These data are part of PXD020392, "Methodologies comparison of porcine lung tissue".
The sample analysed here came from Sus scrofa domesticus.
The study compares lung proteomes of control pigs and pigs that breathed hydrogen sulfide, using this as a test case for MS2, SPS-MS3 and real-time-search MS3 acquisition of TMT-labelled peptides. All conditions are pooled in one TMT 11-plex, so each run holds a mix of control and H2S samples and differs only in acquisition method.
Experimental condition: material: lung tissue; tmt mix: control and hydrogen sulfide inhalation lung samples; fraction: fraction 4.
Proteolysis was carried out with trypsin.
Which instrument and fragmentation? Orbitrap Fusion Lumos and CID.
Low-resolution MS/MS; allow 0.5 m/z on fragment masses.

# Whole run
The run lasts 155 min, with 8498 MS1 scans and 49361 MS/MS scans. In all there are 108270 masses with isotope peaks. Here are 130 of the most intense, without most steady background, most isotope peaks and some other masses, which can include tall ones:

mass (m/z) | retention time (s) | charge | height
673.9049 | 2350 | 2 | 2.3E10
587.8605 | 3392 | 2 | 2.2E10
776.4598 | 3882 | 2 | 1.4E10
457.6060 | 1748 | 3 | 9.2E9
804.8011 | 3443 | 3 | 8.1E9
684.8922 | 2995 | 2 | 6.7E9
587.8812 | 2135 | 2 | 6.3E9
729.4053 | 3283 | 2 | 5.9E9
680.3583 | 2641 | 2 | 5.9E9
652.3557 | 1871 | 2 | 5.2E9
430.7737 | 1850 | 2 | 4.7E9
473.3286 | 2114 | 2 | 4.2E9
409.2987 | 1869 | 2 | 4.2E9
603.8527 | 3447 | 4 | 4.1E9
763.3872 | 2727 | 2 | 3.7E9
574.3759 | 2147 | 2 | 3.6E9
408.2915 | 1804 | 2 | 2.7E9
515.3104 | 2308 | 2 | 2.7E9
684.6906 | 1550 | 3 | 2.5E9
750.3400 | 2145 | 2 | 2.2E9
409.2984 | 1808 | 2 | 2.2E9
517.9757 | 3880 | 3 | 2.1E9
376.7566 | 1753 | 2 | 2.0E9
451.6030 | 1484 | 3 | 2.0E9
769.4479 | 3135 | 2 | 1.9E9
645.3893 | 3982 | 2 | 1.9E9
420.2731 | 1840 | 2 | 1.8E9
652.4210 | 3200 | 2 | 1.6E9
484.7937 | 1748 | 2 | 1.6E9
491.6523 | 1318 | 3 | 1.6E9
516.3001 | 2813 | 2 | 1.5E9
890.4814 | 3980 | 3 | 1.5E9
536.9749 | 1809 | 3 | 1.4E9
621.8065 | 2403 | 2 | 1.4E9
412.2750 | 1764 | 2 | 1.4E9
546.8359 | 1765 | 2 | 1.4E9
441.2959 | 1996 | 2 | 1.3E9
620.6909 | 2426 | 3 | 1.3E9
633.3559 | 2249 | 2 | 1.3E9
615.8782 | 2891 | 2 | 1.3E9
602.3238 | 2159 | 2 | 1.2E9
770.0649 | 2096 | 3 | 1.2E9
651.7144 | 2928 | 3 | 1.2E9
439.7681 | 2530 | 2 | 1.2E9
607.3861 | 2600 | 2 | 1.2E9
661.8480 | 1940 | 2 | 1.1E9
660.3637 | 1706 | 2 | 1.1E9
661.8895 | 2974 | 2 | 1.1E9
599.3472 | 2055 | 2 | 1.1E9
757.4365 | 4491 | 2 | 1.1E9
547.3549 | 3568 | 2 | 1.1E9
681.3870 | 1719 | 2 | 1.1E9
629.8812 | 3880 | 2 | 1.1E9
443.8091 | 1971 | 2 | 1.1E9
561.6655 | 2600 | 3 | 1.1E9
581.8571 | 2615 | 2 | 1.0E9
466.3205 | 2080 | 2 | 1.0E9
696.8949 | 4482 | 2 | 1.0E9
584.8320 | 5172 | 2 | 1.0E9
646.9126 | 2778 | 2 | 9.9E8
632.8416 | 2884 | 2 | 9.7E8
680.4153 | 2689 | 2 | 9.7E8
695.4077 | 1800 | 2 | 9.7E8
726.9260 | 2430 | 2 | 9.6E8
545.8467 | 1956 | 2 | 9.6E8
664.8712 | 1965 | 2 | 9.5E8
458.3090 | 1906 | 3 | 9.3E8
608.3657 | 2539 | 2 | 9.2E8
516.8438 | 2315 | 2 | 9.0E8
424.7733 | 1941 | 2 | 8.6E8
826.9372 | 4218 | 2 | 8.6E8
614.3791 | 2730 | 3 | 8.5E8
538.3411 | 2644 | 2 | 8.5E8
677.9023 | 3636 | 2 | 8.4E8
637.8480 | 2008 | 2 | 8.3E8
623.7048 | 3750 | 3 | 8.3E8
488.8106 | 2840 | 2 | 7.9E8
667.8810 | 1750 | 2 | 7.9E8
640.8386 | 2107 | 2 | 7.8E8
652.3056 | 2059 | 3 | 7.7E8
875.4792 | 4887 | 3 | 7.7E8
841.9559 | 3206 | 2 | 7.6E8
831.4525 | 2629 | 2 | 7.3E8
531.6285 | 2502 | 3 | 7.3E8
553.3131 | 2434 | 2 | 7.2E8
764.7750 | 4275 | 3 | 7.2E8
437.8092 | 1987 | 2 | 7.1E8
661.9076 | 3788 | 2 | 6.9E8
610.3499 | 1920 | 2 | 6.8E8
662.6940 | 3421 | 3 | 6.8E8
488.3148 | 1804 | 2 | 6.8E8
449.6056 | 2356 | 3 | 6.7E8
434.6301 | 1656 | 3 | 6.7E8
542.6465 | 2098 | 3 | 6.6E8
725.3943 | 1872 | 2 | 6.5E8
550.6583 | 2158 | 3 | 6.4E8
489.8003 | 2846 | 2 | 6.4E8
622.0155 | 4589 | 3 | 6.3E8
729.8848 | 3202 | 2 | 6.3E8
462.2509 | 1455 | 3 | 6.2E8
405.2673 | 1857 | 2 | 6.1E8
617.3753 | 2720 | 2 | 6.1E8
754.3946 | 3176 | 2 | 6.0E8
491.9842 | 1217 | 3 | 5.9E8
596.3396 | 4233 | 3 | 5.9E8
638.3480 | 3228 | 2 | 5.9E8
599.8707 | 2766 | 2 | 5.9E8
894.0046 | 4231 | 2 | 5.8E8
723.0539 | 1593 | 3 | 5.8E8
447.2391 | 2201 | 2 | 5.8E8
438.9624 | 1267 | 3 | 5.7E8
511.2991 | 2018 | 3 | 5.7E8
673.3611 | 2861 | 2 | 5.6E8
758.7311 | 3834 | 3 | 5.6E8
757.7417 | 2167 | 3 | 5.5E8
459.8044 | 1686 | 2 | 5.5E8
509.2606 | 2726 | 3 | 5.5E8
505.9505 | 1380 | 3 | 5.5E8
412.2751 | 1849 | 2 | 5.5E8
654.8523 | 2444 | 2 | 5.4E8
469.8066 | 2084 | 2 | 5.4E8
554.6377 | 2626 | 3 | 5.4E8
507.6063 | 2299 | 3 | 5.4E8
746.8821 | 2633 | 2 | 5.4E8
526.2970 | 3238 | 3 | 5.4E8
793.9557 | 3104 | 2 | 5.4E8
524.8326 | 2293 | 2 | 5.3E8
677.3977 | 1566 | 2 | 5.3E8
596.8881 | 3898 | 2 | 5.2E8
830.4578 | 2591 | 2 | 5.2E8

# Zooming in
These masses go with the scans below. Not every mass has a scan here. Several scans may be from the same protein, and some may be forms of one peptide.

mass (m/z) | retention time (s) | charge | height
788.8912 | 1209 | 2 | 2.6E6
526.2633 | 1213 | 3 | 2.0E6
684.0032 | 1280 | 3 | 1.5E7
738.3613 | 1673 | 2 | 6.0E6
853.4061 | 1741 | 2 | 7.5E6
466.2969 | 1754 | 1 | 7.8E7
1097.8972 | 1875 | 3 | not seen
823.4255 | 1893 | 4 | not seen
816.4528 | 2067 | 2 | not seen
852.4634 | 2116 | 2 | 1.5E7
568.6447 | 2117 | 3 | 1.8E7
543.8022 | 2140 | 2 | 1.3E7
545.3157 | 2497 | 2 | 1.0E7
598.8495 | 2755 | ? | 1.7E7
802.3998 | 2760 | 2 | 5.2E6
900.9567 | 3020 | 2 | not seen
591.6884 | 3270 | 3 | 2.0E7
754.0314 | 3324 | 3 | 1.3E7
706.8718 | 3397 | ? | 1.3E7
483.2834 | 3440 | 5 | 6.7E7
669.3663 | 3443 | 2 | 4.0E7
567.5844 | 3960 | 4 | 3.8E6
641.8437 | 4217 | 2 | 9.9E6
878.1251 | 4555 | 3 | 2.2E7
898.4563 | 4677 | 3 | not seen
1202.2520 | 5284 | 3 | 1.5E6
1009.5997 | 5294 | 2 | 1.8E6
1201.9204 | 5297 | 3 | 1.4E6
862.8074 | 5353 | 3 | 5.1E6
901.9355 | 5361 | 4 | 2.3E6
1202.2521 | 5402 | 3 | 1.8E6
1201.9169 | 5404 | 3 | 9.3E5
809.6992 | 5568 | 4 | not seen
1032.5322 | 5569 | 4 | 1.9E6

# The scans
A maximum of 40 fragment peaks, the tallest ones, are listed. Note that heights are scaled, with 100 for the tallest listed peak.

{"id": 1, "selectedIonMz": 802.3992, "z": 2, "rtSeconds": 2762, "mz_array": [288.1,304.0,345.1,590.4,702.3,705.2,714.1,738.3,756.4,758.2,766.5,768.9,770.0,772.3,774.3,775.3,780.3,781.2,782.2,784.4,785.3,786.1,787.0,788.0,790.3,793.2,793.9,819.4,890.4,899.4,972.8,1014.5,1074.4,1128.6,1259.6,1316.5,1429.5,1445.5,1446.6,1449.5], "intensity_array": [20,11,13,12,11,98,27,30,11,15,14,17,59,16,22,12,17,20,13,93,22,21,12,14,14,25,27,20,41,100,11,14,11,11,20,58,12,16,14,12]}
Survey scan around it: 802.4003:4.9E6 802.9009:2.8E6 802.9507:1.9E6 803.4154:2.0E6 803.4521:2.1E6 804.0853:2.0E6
Peak identities:
- y8, 899.4
- b4, 705.2
- b10, 1316.5
- b6, 890.4
- prec-H2O 2+, 793.2
- y2, 288.1
- y11, 1259.6
- b5, 819.4
- y9, 1014.5
- b1, 345.1
- b3, 590.4
- b11, 1429.5
- y10, 1128.6
- b8, 1074.4
Rank 1: [TMT6plex]-DMNDNAPSIEIR (prob. 99%)
From: Protocadherin 1 (PCDH1, A0A8D0W3W5)

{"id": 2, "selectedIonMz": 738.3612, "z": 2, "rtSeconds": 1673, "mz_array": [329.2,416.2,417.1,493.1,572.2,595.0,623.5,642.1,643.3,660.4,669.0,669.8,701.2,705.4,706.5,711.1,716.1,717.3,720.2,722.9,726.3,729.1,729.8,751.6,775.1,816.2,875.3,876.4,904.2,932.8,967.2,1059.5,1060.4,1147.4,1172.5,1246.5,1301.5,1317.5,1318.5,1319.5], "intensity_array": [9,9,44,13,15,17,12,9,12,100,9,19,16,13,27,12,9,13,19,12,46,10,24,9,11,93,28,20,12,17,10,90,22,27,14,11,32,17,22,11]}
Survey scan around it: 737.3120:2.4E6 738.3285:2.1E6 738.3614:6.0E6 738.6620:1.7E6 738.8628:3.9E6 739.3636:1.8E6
Peak identities:
- y5, 660.4
- b5, 816.2
- b7, 1059.5
- y3, 417.1
- b9, 1301.5
- y9, 1147.4
- b7 isotope, 1060.4
- b4, 701.2
- b3, 572.2
- b8, 1172.5
- y7, 904.2
- y5-NH3, 643.3
- y6, 775.1
- prec-H2O 2+, 729.1
- b1, 329.2
Rank 1: [TMT6plex]-VNEEDQDIER (prob. 99%)
From: ATP-binding cassette sub-family B member 6 (A0A4X1UGV2)

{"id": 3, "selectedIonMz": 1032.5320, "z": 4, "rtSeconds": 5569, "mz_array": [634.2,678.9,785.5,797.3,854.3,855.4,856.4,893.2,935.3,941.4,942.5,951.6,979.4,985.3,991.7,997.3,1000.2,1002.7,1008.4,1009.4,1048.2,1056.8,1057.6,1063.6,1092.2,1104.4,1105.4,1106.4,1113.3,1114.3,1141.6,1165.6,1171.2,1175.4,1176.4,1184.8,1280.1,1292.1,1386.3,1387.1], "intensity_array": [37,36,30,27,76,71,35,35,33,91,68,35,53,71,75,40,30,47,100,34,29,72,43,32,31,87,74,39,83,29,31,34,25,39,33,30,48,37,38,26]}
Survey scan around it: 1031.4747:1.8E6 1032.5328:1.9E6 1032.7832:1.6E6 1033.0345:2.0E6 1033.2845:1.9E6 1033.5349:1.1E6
Peak identities:
- y19 2+, 1008.4
- y9, 941.4
- y10, 1104.4
- b20 2+, 1113.3
- y8, 854.3
- y10 isotope, 1105.4
- b19 2+, 1056.8
- y24 2+, 1280.1
- y11, 1175.4
- y27 2+, 1386.3
- b23 2+, 1292.1
- y6, 634.2
- y11 isotope, 1176.4
- b9, 1141.6
- y7, 797.3
Rank 1: [TMT6plex]-ALTQVLSQANTGGVQSTLLLNNEGSLLAYSGYGDTDAR (prob. 90%)
From: Ragulator complex protein LAMTOR2 (LAMTOR2, A0A8D1IG18)

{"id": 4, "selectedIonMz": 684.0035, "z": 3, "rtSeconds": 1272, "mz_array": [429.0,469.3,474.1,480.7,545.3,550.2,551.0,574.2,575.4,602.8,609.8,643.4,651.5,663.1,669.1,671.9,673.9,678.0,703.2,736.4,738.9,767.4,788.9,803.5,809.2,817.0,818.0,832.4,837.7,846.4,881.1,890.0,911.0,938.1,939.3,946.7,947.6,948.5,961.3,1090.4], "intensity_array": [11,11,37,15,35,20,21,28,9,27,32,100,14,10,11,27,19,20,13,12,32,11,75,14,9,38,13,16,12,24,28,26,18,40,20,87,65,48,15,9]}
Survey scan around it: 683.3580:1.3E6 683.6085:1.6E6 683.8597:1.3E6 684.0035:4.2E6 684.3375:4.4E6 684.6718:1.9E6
Peak identities:
- y12 2+, 788.9
- b13 2+, 938.1
- b2, 474.1
- b5 2+, 545.3
- b8 2+, 738.9
- b6 2+, 609.8
- y6, 574.2
- b12-H2O 2+, 881.1
- b12 2+, 890.0
- y13 2+ or b11 2+, 846.4
- prec-H2O 3+, 678.0
- y8, 832.4
- b4 2+, 480.7
- y9, 961.3
- a3, 803.5
- y7, 703.2
- b9 2+, 767.4
- y10, 1090.4
Rank 1: [TMT6plex]-EDK[TMT6plex]EEEEEGTGSPR (prob. 99%)
From: Beta-arrestin-1 (ARRB1, A0A286ZND1)

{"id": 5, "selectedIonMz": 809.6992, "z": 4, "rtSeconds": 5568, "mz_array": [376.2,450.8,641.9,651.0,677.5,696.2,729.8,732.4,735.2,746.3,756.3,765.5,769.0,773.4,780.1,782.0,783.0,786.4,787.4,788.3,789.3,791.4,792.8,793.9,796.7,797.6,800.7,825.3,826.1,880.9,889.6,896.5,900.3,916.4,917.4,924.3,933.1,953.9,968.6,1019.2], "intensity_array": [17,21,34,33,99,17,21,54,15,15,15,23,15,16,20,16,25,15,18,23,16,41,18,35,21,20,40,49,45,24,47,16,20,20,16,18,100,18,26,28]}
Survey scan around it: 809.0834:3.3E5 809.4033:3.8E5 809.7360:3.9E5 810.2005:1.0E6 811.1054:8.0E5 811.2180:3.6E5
Peak identities:
- y15 2+, 933.1
- y11 2+, 732.4
- y13 2+, 825.3
- y14 2+, 889.6
- b13 2+, 793.9
- b10 2+, 651.0
- y17 2+, 1019.2
- y16 2+, 968.6
- b6, 900.3
- b5, 787.4
- y1, 376.2
Rank 1: [TMT6plex]-LNMQAILDATASQGEPIQELLVTHGK[TMT6plex] (prob. 90%)
From: Zinc finger MYND domain-containing protein 10 (ZMYND10, A0A8D0KFS8)

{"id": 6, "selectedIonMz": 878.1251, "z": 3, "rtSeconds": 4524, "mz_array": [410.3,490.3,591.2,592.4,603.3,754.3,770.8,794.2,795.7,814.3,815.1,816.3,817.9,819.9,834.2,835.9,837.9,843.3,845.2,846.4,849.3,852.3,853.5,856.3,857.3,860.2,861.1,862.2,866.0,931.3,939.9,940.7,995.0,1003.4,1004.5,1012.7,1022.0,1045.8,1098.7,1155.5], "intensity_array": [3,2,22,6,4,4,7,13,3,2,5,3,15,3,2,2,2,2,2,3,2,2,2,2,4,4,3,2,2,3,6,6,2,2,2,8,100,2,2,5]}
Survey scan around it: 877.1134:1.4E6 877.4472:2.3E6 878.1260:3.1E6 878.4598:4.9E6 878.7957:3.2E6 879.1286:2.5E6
Peak identities: nothing assigned
Rank 1: none found

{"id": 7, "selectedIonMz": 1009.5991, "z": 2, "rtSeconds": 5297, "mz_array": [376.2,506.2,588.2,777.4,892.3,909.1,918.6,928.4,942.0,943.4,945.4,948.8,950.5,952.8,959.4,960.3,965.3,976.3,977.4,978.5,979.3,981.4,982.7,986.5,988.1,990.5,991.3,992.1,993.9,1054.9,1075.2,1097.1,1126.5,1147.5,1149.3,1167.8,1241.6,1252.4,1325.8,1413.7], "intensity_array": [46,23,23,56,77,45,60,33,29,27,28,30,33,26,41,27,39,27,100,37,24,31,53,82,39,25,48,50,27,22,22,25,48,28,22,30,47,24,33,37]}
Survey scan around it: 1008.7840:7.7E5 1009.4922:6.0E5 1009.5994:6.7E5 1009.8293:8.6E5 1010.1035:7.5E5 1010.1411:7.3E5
Peak identities:
- b6, 892.3
- b5, 777.4
- y8, 1126.5
- y9, 1241.6
- y1, 376.2
- y11, 1413.7
- y3, 588.2
- b2, 506.2
Rank 1: [TMT6plex]-IYVGDDNPLTLIVK[TMT6plex] (prob. 90%)
From: Integrin alpha-V (ITGAV, A0A0B8S065)

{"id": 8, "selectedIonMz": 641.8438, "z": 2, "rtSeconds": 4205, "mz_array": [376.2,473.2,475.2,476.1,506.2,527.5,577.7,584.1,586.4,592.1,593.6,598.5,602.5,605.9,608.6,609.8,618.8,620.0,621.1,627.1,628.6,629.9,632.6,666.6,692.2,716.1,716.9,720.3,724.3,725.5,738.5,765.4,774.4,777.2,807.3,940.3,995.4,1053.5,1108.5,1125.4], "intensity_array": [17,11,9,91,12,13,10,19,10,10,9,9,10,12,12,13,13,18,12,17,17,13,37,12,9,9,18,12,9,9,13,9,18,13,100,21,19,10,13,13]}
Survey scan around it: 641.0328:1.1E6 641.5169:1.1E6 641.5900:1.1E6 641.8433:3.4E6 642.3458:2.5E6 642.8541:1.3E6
Peak identities:
- y6, 807.3
- b2, 476.1
- prec-H2O 2+, 632.6
- b6, 995.4
- b4, 777.2
- b7, 1108.5
- y4, 506.2
- y5, 692.2
Rank 1: [TMT6plex]-VFDWMSLR (prob. 55%); or other (prob. 45%)
From: Uncharacterized protein (A0A8D0SJY0), if the peptide is right

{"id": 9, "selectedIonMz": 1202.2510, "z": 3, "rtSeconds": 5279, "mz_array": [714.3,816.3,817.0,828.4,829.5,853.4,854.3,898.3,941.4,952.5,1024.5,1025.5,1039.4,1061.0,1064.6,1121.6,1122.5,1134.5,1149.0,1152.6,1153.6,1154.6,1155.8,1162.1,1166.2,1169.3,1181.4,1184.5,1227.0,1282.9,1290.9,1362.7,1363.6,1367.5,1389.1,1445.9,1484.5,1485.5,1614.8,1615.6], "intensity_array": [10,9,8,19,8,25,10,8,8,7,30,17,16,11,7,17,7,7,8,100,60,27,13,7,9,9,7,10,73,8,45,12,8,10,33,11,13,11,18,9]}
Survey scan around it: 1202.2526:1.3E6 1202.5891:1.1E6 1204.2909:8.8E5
Peak identities:
- b8, 1152.6
- y19 2+, 1227.0
- b8 isotope, 1153.6
- y20 2+, 1290.9
- y22 2+, 1389.1
- b7, 1024.5
- y5, 853.4
- b5, 828.4
- b7 isotope, 1025.5
- y17 2+, 1121.6
- y7, 1039.4
- y11, 1484.5
- b10, 1362.7
- b16 2+, 1061.0
- y11 isotope, 1485.5
- y23 2+, 1445.9
- y10 2+ or b4, 714.3
- y5 isotope, 854.3
- y12 2+, 816.3
- b5 isotope, 829.5
- y14 2+, 941.4
- b20 2+, 1282.9
- b10 isotope, 1363.6
- y13 2+, 898.3
- y6, 952.5
- y16 2+, 1064.6
- b8-H2O, 1134.5
Rank 1: [TMT6plex]-ELLENPVQPINDMSYFGC[Carbamidomethyl]LDSVM[Oxidation]ENSK[TMT6plex] selected as M+1 (prob. 95%)
From: Talin 1 (TLN1, A0A8D0MJU2)

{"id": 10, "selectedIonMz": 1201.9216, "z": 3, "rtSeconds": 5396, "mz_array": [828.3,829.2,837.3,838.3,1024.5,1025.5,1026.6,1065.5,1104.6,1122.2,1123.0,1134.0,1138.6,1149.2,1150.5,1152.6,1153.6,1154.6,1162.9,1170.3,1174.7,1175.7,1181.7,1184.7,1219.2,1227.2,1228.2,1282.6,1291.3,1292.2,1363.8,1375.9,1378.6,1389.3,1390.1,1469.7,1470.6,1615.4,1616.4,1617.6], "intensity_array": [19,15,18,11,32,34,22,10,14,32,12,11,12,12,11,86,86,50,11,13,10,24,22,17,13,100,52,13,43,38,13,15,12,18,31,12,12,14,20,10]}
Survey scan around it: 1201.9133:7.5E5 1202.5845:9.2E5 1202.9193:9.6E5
Peak identities:
- b8, 1152.6
- b20 2+, 1291.3
- b7, 1024.5
- b5, 828.3
- y5, 837.3
- y5 isotope, 838.3
Rank 1: [TMT6plex]-ELLENPVQPINDM[Oxidation]SYFGC[Carbamidomethyl]LDSVMENSK[TMT6plex] (prob. 35%); or [TMT6plex]-ELLENPVQPINDMSYFGC[Carbamidomethyl]LDSVM[Oxidation]ENSK[TMT6plex] (prob. 25%); or other (prob. 40%)
From: Talin 1 (TLN1, A0A8D0MJU2), if the peptide is right

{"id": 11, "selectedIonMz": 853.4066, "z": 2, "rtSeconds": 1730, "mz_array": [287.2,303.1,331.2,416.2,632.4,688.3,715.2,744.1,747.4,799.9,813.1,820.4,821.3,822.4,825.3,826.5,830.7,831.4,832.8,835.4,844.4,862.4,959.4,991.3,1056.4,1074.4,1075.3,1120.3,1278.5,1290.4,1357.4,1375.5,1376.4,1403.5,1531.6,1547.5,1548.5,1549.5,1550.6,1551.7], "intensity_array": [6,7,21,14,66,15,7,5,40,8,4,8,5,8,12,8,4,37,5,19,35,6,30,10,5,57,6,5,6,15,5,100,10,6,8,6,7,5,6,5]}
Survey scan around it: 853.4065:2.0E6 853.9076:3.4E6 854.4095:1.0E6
Peak identities:
- y12, 1375.5
- y5, 632.4
- b8, 1074.4
- y6, 747.4
- b7, 959.4
- b1, 331.2
- b10, 1290.4
- y12 2+, 688.3
- y3, 416.2
- y8, 991.3
- y12 isotope, 1376.4
- b12, 1531.6
- b5, 715.2
- y7, 862.4
- b8 isotope, 1075.3
- b11, 1403.5
- y11, 1278.5
- y9, 1120.3
- b8-H2O, 1056.4
- y12-H2O, 1357.4
Rank 1: [TMT6plex]-TPGTEEDDSELQR (prob. 99%)
From: Nuclear cap-binding protein subunit 3 (A0A480LY93)

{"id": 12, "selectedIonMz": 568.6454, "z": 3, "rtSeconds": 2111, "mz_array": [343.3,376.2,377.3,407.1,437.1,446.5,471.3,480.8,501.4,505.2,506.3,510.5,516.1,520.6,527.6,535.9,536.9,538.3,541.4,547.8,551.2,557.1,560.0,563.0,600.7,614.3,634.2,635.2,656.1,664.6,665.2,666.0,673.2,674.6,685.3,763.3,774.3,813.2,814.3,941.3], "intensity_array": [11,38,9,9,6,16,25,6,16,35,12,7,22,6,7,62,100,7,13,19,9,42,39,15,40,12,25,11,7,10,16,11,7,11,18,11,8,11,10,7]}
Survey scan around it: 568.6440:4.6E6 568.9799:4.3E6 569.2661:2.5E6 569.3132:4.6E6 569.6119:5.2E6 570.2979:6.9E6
Peak identities:
- y7-H2O 2+, 536.9
- b8 2+, 535.9
- b9 2+, 600.7
- y1, 376.2
- y2, 505.2
- b7 2+, 471.3
- y3, 634.2
- b5, 685.3
- y5 2+, 446.5
- y2 isotope, 506.3
- b4, 614.3
- b6, 813.2
- y3 isotope, 635.2
- b5 2+, 343.3
- y4, 763.3
- y1 isotope, 377.3
- b6 2+, 407.1
- y6 2+, 510.5
- b7, 941.3
- y10 2+, 673.2
- y5-H2O 2+, 437.1
Rank 1: [TMT6plex]-EAALAQQEEEK[TMT6plex] (prob. 99%)
From: Spliceosome associated factor 3, U4/U6 recycling protein (A0A8D0TTQ9)

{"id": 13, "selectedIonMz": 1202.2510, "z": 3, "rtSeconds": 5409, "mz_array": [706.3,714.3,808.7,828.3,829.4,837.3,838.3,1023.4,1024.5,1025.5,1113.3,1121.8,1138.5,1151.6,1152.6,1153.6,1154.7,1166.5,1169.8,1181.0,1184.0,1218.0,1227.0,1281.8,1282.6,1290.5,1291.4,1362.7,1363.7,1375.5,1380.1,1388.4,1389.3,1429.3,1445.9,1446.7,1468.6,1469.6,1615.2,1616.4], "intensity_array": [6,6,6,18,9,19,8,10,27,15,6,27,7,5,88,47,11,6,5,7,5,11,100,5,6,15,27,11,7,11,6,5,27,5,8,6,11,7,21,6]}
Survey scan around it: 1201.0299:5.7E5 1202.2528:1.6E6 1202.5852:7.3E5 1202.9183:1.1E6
Peak identities:
- y19 2+, 1227.0
- b8, 1152.6
- b8 isotope, 1153.6
- y17 2+, 1121.8
- b7, 1024.5
- b20 2+, 1291.4
- b26 2+, 1615.2
- y5, 837.3
- b5, 828.3
- y20 2+, 1290.5
- b7 isotope, 1025.5
- b10, 1362.7
- y19-NH3 2+ or y19-H2O 2+, 1218.0
- y11, 1468.6
- y7, 1023.4
- b5 isotope, 829.4
- y23 2+, 1445.9
- y5 isotope, 838.3
- y8, 1138.5
- b10 isotope, 1363.7
- y11 isotope, 1469.6
- b4, 714.3
- y4, 706.3
Rank 1: [TMT6plex]-ELLENPVQPINDM[Oxidation]SYFGC[Carbamidomethyl]LDSVMENSK[TMT6plex] selected as M+1 (prob. 85%); or other (prob. 15%)
From: Talin 1 (TLN1, A0A8D0MJU2)

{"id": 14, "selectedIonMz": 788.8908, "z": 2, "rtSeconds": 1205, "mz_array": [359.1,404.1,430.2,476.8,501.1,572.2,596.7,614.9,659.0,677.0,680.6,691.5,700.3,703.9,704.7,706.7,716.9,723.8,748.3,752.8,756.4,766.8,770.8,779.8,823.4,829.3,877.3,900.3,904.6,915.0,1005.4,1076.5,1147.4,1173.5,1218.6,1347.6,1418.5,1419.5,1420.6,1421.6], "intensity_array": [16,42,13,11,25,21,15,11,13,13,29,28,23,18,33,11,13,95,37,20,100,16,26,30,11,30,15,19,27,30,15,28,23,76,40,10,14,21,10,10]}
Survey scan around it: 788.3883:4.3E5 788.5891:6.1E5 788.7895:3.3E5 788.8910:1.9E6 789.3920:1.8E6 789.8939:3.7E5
Peak identities:
- b10, 1173.5
- y4, 404.1
- y13, 1218.6
- y8, 748.3
- b6, 829.3
- prec-H2O 2+, 779.8
- y11, 1076.5
- b3 or y5-H2O, 501.1
- y12, 1147.4
- b5, 700.3
- b4, 572.2
- b7, 900.3
- b1, 359.1
- y10, 1005.4
- y9, 877.3
- b2, 430.2
Rank 1: [TMT6plex]-EAAAQEAGTDTAGR (prob. 99%)
From: Formin like 1 (A0A8D1EST8)

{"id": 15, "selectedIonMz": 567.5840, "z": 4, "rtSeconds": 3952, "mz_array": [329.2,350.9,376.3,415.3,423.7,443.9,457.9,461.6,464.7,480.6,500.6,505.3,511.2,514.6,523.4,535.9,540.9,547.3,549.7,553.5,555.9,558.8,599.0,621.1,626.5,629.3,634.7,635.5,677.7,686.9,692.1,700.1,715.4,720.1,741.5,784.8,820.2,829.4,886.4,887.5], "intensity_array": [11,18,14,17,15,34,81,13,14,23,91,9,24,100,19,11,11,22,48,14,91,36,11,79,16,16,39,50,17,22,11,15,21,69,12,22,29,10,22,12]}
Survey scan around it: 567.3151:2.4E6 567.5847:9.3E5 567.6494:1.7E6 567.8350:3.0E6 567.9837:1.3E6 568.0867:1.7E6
Peak identities:
- y9 2+, 514.6
- y8 2+, 457.9
- b10 2+, 621.1
- y13 2+, 720.1
- y11 2+, 634.7
- y15 2+, 820.2
- y13 3+, 480.6
- y15 3+, 547.3
- y14 2+, 784.8
- b7, 886.4
- y14 3+, 523.4
- b11 2+, 677.7
- b4 or y5-H2O, 629.3
- y11 3+, 423.7
- y12 3+, 461.6
- b7 isotope, 887.5
- b6, 829.4
Rank 1: [TMT6plex]-LSAQAEGLQLLPGLVHVHR (prob. 90%)
From: Nitric oxide synthase (A0A481CDP2)

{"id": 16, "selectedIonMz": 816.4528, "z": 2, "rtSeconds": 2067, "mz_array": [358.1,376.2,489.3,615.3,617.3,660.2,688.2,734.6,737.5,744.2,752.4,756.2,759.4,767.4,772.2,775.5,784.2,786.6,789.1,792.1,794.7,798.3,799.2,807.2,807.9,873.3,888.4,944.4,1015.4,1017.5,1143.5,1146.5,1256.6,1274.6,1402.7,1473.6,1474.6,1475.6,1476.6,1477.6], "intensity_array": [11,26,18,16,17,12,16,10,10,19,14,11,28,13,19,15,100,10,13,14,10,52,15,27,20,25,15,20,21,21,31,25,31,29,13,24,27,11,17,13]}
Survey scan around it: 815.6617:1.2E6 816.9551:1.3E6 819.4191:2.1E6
Peak identities:
- b9, 1256.6
- b8, 1143.5
- y9, 1274.6
- y5, 759.4
- prec-H2O 2+, 807.2
- y1, 376.2
- y8, 1146.5
- b5, 873.3
- y7, 1017.5
- b7, 1015.4
- b6, 944.4
- b4, 744.2
- y2, 489.3
- y3, 617.3
- b3, 615.3
- y4, 688.2
- y6, 888.4
- b1, 358.1
Rank 1: [TMT6plex]-QQEEEAAQLK[TMT6plex] (prob. 99%)
From: Regulator of nonsense transcripts 2 (A0A8D1CSC4)

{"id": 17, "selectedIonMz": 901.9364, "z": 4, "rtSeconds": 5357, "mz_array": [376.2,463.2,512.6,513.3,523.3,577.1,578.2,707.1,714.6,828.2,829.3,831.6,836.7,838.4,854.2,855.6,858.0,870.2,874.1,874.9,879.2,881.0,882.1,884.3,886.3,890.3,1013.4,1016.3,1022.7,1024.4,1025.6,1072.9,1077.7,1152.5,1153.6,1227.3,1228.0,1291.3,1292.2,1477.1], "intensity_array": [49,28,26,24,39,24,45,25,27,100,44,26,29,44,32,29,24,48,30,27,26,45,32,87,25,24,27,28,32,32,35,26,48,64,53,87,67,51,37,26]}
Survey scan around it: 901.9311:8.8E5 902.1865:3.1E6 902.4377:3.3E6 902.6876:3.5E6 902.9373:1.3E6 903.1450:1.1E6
Peak identities:
- b5, 828.2
- y19 2+, 1227.3
- b8, 1152.5
- b8 isotope, 1153.6
- b20 2+ or y20 2+, 1291.3
- y1, 376.2
- b13 2+, 870.2
- y3, 578.2
- y5, 838.4
- b5 isotope, 829.3
- y7, 1024.4
- y2, 463.2
- y7 2+ or b7 2+, 512.6
- y4 or y10 2+, 707.1
- y13 2+, 890.3
Rank 1: [TMT6plex]-ELLENPVQPINDM[Oxidation]SYFGC[Carbamidomethyl]LDSVMEN[Deamidated]SK[TMT6plex] (prob. 65%); or [TMT6plex]-ELLENPVQP[Oxidation]INDMSYFGC[Carbamidomethyl]LDSVMEN[Deamidated]SK[TMT6plex] (prob. 15%); or other (prob. 20%)
From: Talin 1 (TLN1, A0A8D0MJU2), if the peptide is right

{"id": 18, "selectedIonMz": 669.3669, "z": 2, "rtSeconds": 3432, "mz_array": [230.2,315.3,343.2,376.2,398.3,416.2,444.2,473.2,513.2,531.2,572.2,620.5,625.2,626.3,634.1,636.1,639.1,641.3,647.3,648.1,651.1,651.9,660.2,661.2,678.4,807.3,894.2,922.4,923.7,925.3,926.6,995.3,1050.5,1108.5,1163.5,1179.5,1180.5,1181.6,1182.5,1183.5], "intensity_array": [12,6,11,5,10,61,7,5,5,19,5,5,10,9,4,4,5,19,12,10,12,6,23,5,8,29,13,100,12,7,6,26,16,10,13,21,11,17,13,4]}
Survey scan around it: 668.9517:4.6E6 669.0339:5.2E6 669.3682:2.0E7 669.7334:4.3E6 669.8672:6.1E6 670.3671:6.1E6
Peak identities:
- b6, 922.4
- y3 or a2, 416.2
- y6, 807.3
- y8, 995.3
- y5, 660.2
- y4 or b3, 531.2
- b7, 1050.5
- y7, 894.2
- b8, 1163.5
- b1, 343.2
- b4, 678.4
- b2, 444.2
- a1, 315.3
- y5 isotope, 661.2
Rank 1: [TMT6plex]-LTSFEDQLR (prob. 99%)
From: 2'-5'-oligoadenylate synthase 1 (OAS1, Q29599)

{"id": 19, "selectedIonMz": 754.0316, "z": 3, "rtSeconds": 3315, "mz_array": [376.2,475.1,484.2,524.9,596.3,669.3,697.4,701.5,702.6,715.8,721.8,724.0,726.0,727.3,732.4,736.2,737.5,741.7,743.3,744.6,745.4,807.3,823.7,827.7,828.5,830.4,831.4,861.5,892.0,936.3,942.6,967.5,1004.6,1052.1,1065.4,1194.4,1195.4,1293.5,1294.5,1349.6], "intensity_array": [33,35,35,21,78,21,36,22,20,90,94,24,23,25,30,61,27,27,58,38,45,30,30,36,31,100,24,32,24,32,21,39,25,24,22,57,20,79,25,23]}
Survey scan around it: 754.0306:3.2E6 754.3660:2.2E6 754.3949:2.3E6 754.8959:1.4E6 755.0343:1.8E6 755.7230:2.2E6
Peak identities:
- y5, 830.4
- b10 2+, 715.8
- b9, 1293.5
- y3, 596.3
- y4, 743.3
- b8, 1194.4
- y6, 967.5
- y12 2+, 827.7
- y6 2+, 484.2
- y1, 376.2
- b6, 936.3
- b13 2+, 861.5
- b5, 807.3
- y10 2+, 727.3
- b9 isotope, 1294.5
- y13-H2O 2+, 892.0
- y5 isotope, 831.4
- b7, 1065.4
- b14 2+, 942.6
- y7-H2O 2+ or b7-NH3 2+, 524.9
- b8 isotope, 1195.4
Rank 1: [TMT6plex]-DDFAEEEEVHSFGYK[TMT6plex] (prob. 99%)
From: Collectin-12 (COLEC12, A0A4X1VPB6)

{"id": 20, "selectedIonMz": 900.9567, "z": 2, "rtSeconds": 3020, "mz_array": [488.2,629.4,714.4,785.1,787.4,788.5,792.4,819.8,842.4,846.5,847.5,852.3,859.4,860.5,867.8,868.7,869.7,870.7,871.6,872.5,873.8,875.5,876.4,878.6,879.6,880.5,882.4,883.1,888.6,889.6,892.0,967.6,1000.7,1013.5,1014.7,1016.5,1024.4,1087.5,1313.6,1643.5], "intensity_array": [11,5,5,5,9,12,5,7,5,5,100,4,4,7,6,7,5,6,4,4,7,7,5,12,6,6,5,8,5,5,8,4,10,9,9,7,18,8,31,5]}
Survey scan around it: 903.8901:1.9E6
Peak identities:
- y14, 1313.6
- b2, 488.2
- a9, 1013.5
- y12, 1087.5
- prec-H2O 2+, 892.0
- y11, 1016.5
- b6, 842.4
- b4, 714.4
Rank 1: [TMT6plex]-EEPEAGAGATGAWLGR (prob. 90%)
From: Vesicle transport protein (A0A8D0RWQ7)

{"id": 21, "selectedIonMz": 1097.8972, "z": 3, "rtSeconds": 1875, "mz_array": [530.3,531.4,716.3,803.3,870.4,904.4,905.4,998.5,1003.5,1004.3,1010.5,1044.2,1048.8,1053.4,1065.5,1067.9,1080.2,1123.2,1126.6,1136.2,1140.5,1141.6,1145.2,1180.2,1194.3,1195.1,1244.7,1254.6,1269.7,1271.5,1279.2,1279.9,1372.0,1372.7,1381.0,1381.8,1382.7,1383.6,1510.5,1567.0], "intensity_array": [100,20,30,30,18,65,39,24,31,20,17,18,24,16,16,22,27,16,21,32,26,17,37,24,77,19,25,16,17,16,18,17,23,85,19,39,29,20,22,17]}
Peak identities:
- y3, 530.3
- b17 2+, 1194.3
- y6, 904.4
- y6 isotope, 905.4
- y7, 1003.5
- y4, 716.3
- y5, 803.3
- y8, 1140.5
- b18 2+, 1244.7
- b6, 998.5
- b7, 1126.6
- y3 isotope, 531.4
- y7 isotope, 1004.3
- b20 2+, 1381.0
- b5, 870.4
- b19-H2O 2+, 1279.2
- y8 isotope, 1141.6
- b8, 1254.6
Rank 1: [TMT6plex]-QQQQQQQQQQQQQQQHVTSWPGK[TMT6plex] selected as M+1 (prob. 95%)
From: C2H2-type domain-containing protein (VEZF1, A0A8D1M5K3)

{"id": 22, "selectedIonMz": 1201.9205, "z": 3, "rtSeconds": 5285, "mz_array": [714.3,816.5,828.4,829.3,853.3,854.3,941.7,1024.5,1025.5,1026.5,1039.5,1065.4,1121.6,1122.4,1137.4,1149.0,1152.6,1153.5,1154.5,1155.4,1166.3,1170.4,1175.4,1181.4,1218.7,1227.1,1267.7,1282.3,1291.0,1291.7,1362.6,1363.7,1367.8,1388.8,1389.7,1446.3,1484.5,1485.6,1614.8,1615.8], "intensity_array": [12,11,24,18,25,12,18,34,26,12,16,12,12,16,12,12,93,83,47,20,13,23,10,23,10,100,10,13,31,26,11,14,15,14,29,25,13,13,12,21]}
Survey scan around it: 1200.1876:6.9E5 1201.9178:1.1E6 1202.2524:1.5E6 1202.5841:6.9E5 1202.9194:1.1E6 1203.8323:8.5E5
Peak identities:
- b8, 1152.6
- b8 isotope, 1153.5
- y8, 1154.5
- b7, 1024.5
- y20 2+, 1291.0
- b7 isotope, 1025.5
- y5, 853.3
- b5, 828.4
- y8 isotope, 1155.4
- y14 2+, 941.7
- y7, 1039.5
- y22 2+, 1388.8
- y11, 1484.5
- y11 isotope, 1485.6
- y5 isotope, 854.3
- y17 2+, 1121.6
- b4, 714.3
- y8-NH3, 1137.4
- y12 2+, 816.5
- b10, 1362.6
- y9, 1267.7
Rank 1: [TMT6plex]-ELLENPVQPINDMSYFGC[Carbamidomethyl]LDSVM[Oxidation]ENSK[TMT6plex] (prob. 90%)
From: Talin 1 (TLN1, A0A8D0MJU2)

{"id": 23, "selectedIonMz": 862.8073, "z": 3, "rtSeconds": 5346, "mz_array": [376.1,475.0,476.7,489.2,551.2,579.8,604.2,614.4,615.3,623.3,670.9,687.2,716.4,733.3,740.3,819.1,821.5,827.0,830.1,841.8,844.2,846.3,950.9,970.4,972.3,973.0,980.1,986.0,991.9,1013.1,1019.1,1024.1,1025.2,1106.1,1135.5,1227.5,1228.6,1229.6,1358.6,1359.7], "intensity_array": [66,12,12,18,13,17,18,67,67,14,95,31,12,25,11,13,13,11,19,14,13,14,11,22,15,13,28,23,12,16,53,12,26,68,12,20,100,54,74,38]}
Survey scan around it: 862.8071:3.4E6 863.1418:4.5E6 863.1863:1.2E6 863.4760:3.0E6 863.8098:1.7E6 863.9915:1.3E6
Peak identities:
- y9, 1228.6
- b11-H2O 2+ or y10 2+, 670.9
- b11, 1358.6
- b19 2+, 1106.1
- y9 2+, 615.3
- b10-H2O 2+, 614.4
- y1, 376.1
- y9 isotope, 1229.6
- b11 isotope, 1359.7
- b4, 687.2
- y4, 733.3
- b7, 970.4
- b10-H2O, 1227.5
- y3, 604.2
- y2, 489.2
- b9 2+, 579.8
- b10 2+, 623.3
- y5, 846.3
- b8 2+, 551.2
- b14 2+, 821.5
- b17 2+, 991.9
- y16 2+, 950.9
Rank 1: [TMT6plex]-EQSLPSVMGSIPEGVLEDIK[TMT6plex] (prob. 90%)
From: Actin-related protein 10 (ACTR10, I3LHK5)

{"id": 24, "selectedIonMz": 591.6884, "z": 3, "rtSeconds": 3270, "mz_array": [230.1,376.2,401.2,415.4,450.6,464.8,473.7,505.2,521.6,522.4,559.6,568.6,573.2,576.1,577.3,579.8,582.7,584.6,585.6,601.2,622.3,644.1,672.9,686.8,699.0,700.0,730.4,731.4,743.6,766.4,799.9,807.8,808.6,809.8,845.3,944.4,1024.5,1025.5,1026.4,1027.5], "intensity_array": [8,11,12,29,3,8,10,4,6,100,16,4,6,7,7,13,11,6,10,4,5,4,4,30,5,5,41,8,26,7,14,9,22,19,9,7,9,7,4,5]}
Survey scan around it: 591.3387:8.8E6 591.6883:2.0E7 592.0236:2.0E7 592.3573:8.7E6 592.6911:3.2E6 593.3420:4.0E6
Peak identities:
- b8 2+, 686.8
- b5 2+, 415.4
- b9 2+, 743.6
- b10 2+, 799.9
- y3, 401.2
- y6, 944.4
Rank 1: [TMT6plex]-VEELEEK[TMT6plex]GLIR (prob. 95%)
From: Formin like 1 (A0A8D1EST8)

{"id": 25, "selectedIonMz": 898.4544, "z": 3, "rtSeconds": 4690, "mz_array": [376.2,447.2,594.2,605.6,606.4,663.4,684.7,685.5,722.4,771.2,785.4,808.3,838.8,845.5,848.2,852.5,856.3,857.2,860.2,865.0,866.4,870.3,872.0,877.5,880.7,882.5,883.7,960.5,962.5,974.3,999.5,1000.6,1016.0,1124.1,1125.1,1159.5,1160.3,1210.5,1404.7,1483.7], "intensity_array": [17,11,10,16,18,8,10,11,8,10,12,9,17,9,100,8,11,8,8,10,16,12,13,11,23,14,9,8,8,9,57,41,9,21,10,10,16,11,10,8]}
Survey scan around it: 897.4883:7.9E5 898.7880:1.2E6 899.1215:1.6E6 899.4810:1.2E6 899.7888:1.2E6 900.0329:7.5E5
Peak identities:
- y13 2+, 848.2
- b6, 999.5
- b6 isotope, 1000.6
- b17 2+, 1124.1
- y1, 376.2
- y13-H2O 2+, 838.8
- y8 2+, 605.6
- b5-H2O, 882.5
- y8, 1210.5
- y2, 447.2
- b4, 771.2
- b10 2+, 684.7
- y3, 594.2
- b5-H2O isotope, 883.7
- b11, 1483.7
- y9 2+, 663.4
- y4, 722.4
Rank 1: [TMT6plex]-EWLIEVPSNADPM[Oxidation]EDQFAK[TMT6plex] (prob. 90%)
From: Ribosome biogenesis regulatory protein (RRS1, A0A8D1H3D5)

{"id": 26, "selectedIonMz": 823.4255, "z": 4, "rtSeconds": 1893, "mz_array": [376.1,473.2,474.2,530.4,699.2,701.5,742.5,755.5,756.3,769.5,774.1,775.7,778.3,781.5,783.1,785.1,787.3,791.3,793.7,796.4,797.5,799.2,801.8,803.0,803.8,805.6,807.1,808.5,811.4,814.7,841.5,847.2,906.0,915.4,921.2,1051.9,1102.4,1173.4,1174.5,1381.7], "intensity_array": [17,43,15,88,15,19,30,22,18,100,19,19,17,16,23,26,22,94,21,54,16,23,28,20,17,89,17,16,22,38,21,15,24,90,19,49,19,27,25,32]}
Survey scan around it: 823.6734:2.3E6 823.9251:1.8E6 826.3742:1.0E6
Peak identities:
- y3, 530.4
- b4, 742.5
- y1, 376.1
- y10 2+, 699.2
Rank 1: [TMT6plex]-QQQQQQQQQQQQQQQHVTSWPGK[TMT6plex] (prob. 60%); or other (prob. 40%)
From: C2H2-type domain-containing protein (VEZF1, A0A8D1M5K3), if the peptide is right

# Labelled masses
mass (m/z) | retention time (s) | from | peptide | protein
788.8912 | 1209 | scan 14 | [TMT6plex]-EAAAQEAGTDTAGR | Formin like 1 (A0A8D1EST8)
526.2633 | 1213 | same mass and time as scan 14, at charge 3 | [TMT6plex]-EAAAQEAGTDTAGR | Formin like 1 (A0A8D1EST8)
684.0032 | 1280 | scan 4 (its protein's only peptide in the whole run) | [TMT6plex]-EDK[TMT6plex]EEEEEGTGSPR | ARRB1 (rests on one peptide)
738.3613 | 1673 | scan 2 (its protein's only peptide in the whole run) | [TMT6plex]-VNEEDQDIER | ATP-binding cassette sub-family B member 6 (A0A4X1UGV2) (rests on one peptide)
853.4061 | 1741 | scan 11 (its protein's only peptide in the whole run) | [TMT6plex]-TPGTEEDDSELQR | Nuclear cap-binding protein subunit 3 (A0A480LY93) (rests on one peptide)
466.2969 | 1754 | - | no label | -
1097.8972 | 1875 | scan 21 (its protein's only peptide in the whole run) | [TMT6plex]-QQQQQQQQQQQQQQQHVTSWPGK[TMT6plex] selected as M+1 | VEZF1 (rests on one peptide)
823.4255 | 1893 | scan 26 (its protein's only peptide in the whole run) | [TMT6plex]-QQQQQQQQQQQQQQQHVTSWPGK[TMT6plex] (uncertain) | VEZF1, if the peptide is right (rests on one peptide)
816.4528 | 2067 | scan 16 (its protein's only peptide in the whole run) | [TMT6plex]-QQEEEAAQLK[TMT6plex] | Regulator of nonsense transcripts 2 (A0A8D1CSC4) (rests on one peptide)
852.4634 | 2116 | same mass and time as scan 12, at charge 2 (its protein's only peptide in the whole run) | [TMT6plex]-EAALAQQEEEK[TMT6plex] | Spliceosome associated factor 3, U4/U6 recycling protein (A0A8D0TTQ9) (rests on one peptide)
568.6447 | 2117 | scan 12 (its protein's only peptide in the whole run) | [TMT6plex]-EAALAQQEEEK[TMT6plex] | Spliceosome associated factor 3, U4/U6 recycling protein (A0A8D0TTQ9) (rests on one peptide)
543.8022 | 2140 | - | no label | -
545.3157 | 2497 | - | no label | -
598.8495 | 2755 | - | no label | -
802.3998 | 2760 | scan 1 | [TMT6plex]-DMNDNAPSIEIR | PCDH1
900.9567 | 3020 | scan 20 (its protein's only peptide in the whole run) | [TMT6plex]-EEPEAGAGATGAWLGR | Vesicle transport protein (A0A8D0RWQ7) (rests on one peptide)
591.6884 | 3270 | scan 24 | [TMT6plex]-VEELEEK[TMT6plex]GLIR | Formin like 1 (A0A8D1EST8)
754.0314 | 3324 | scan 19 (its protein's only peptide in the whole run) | [TMT6plex]-DDFAEEEEVHSFGYK[TMT6plex] | COLEC12 (rests on one peptide)
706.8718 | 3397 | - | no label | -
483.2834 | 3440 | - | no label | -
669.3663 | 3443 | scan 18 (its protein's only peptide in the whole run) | [TMT6plex]-LTSFEDQLR | OAS1 (rests on one peptide)
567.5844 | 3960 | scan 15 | [TMT6plex]-LSAQAEGLQLLPGLVHVHR | Nitric oxide synthase (A0A481CDP2)
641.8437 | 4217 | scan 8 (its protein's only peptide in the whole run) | [TMT6plex]-VFDWMSLR (uncertain) | Uncharacterized protein (A0A8D0SJY0), if the peptide is right (rests on one peptide)
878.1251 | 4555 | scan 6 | no label | -
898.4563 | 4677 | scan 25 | [TMT6plex]-EWLIEVPSNADPM[Oxidation]EDQFAK[TMT6plex] | RRS1
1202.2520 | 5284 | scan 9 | [TMT6plex]-ELLENPVQPINDMSYFGC[Carbamidomethyl]LDSVM[Oxidation]ENSK[TMT6plex] selected as M+1 | TLN1
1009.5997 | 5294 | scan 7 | [TMT6plex]-IYVGDDNPLTLIVK[TMT6plex] | ITGAV
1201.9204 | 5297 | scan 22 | [TMT6plex]-ELLENPVQPINDMSYFGC[Carbamidomethyl]LDSVM[Oxidation]ENSK[TMT6plex] | TLN1
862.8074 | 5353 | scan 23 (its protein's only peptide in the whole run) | [TMT6plex]-EQSLPSVMGSIPEGVLEDIK[TMT6plex] | ACTR10 (rests on one peptide)
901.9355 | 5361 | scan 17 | [TMT6plex]-ELLENPVQPINDM[Oxidation]SYFGC[Carbamidomethyl]LDSVMEN[Deamidated]SK[TMT6plex] (uncertain) | TLN1, if the peptide is right
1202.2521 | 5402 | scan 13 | [TMT6plex]-ELLENPVQPINDM[Oxidation]SYFGC[Carbamidomethyl]LDSVMENSK[TMT6plex] selected as M+1 | TLN1
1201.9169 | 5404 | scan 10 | [TMT6plex]-ELLENPVQPINDM[Oxidation]SYFGC[Carbamidomethyl]LDSVMENSK[TMT6plex] (only a guess) | TLN1, if the peptide is right
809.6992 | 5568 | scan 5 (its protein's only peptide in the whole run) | [TMT6plex]-LNMQAILDATASQGEPIQELLVTHGK[TMT6plex] | ZMYND10 (rests on one peptide)
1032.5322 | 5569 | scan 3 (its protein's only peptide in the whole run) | [TMT6plex]-ALTQVLSQANTGGVQSTLLLNNEGSLLAYSGYGDTDAR | LAMTOR2 (rests on one peptide)

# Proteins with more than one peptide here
- Scans 14 and 24: 2 peptides of Formin like 1 (A0A8D1EST8). These scans cover residues 495-505 and 1077-1090 of its 1171 residues.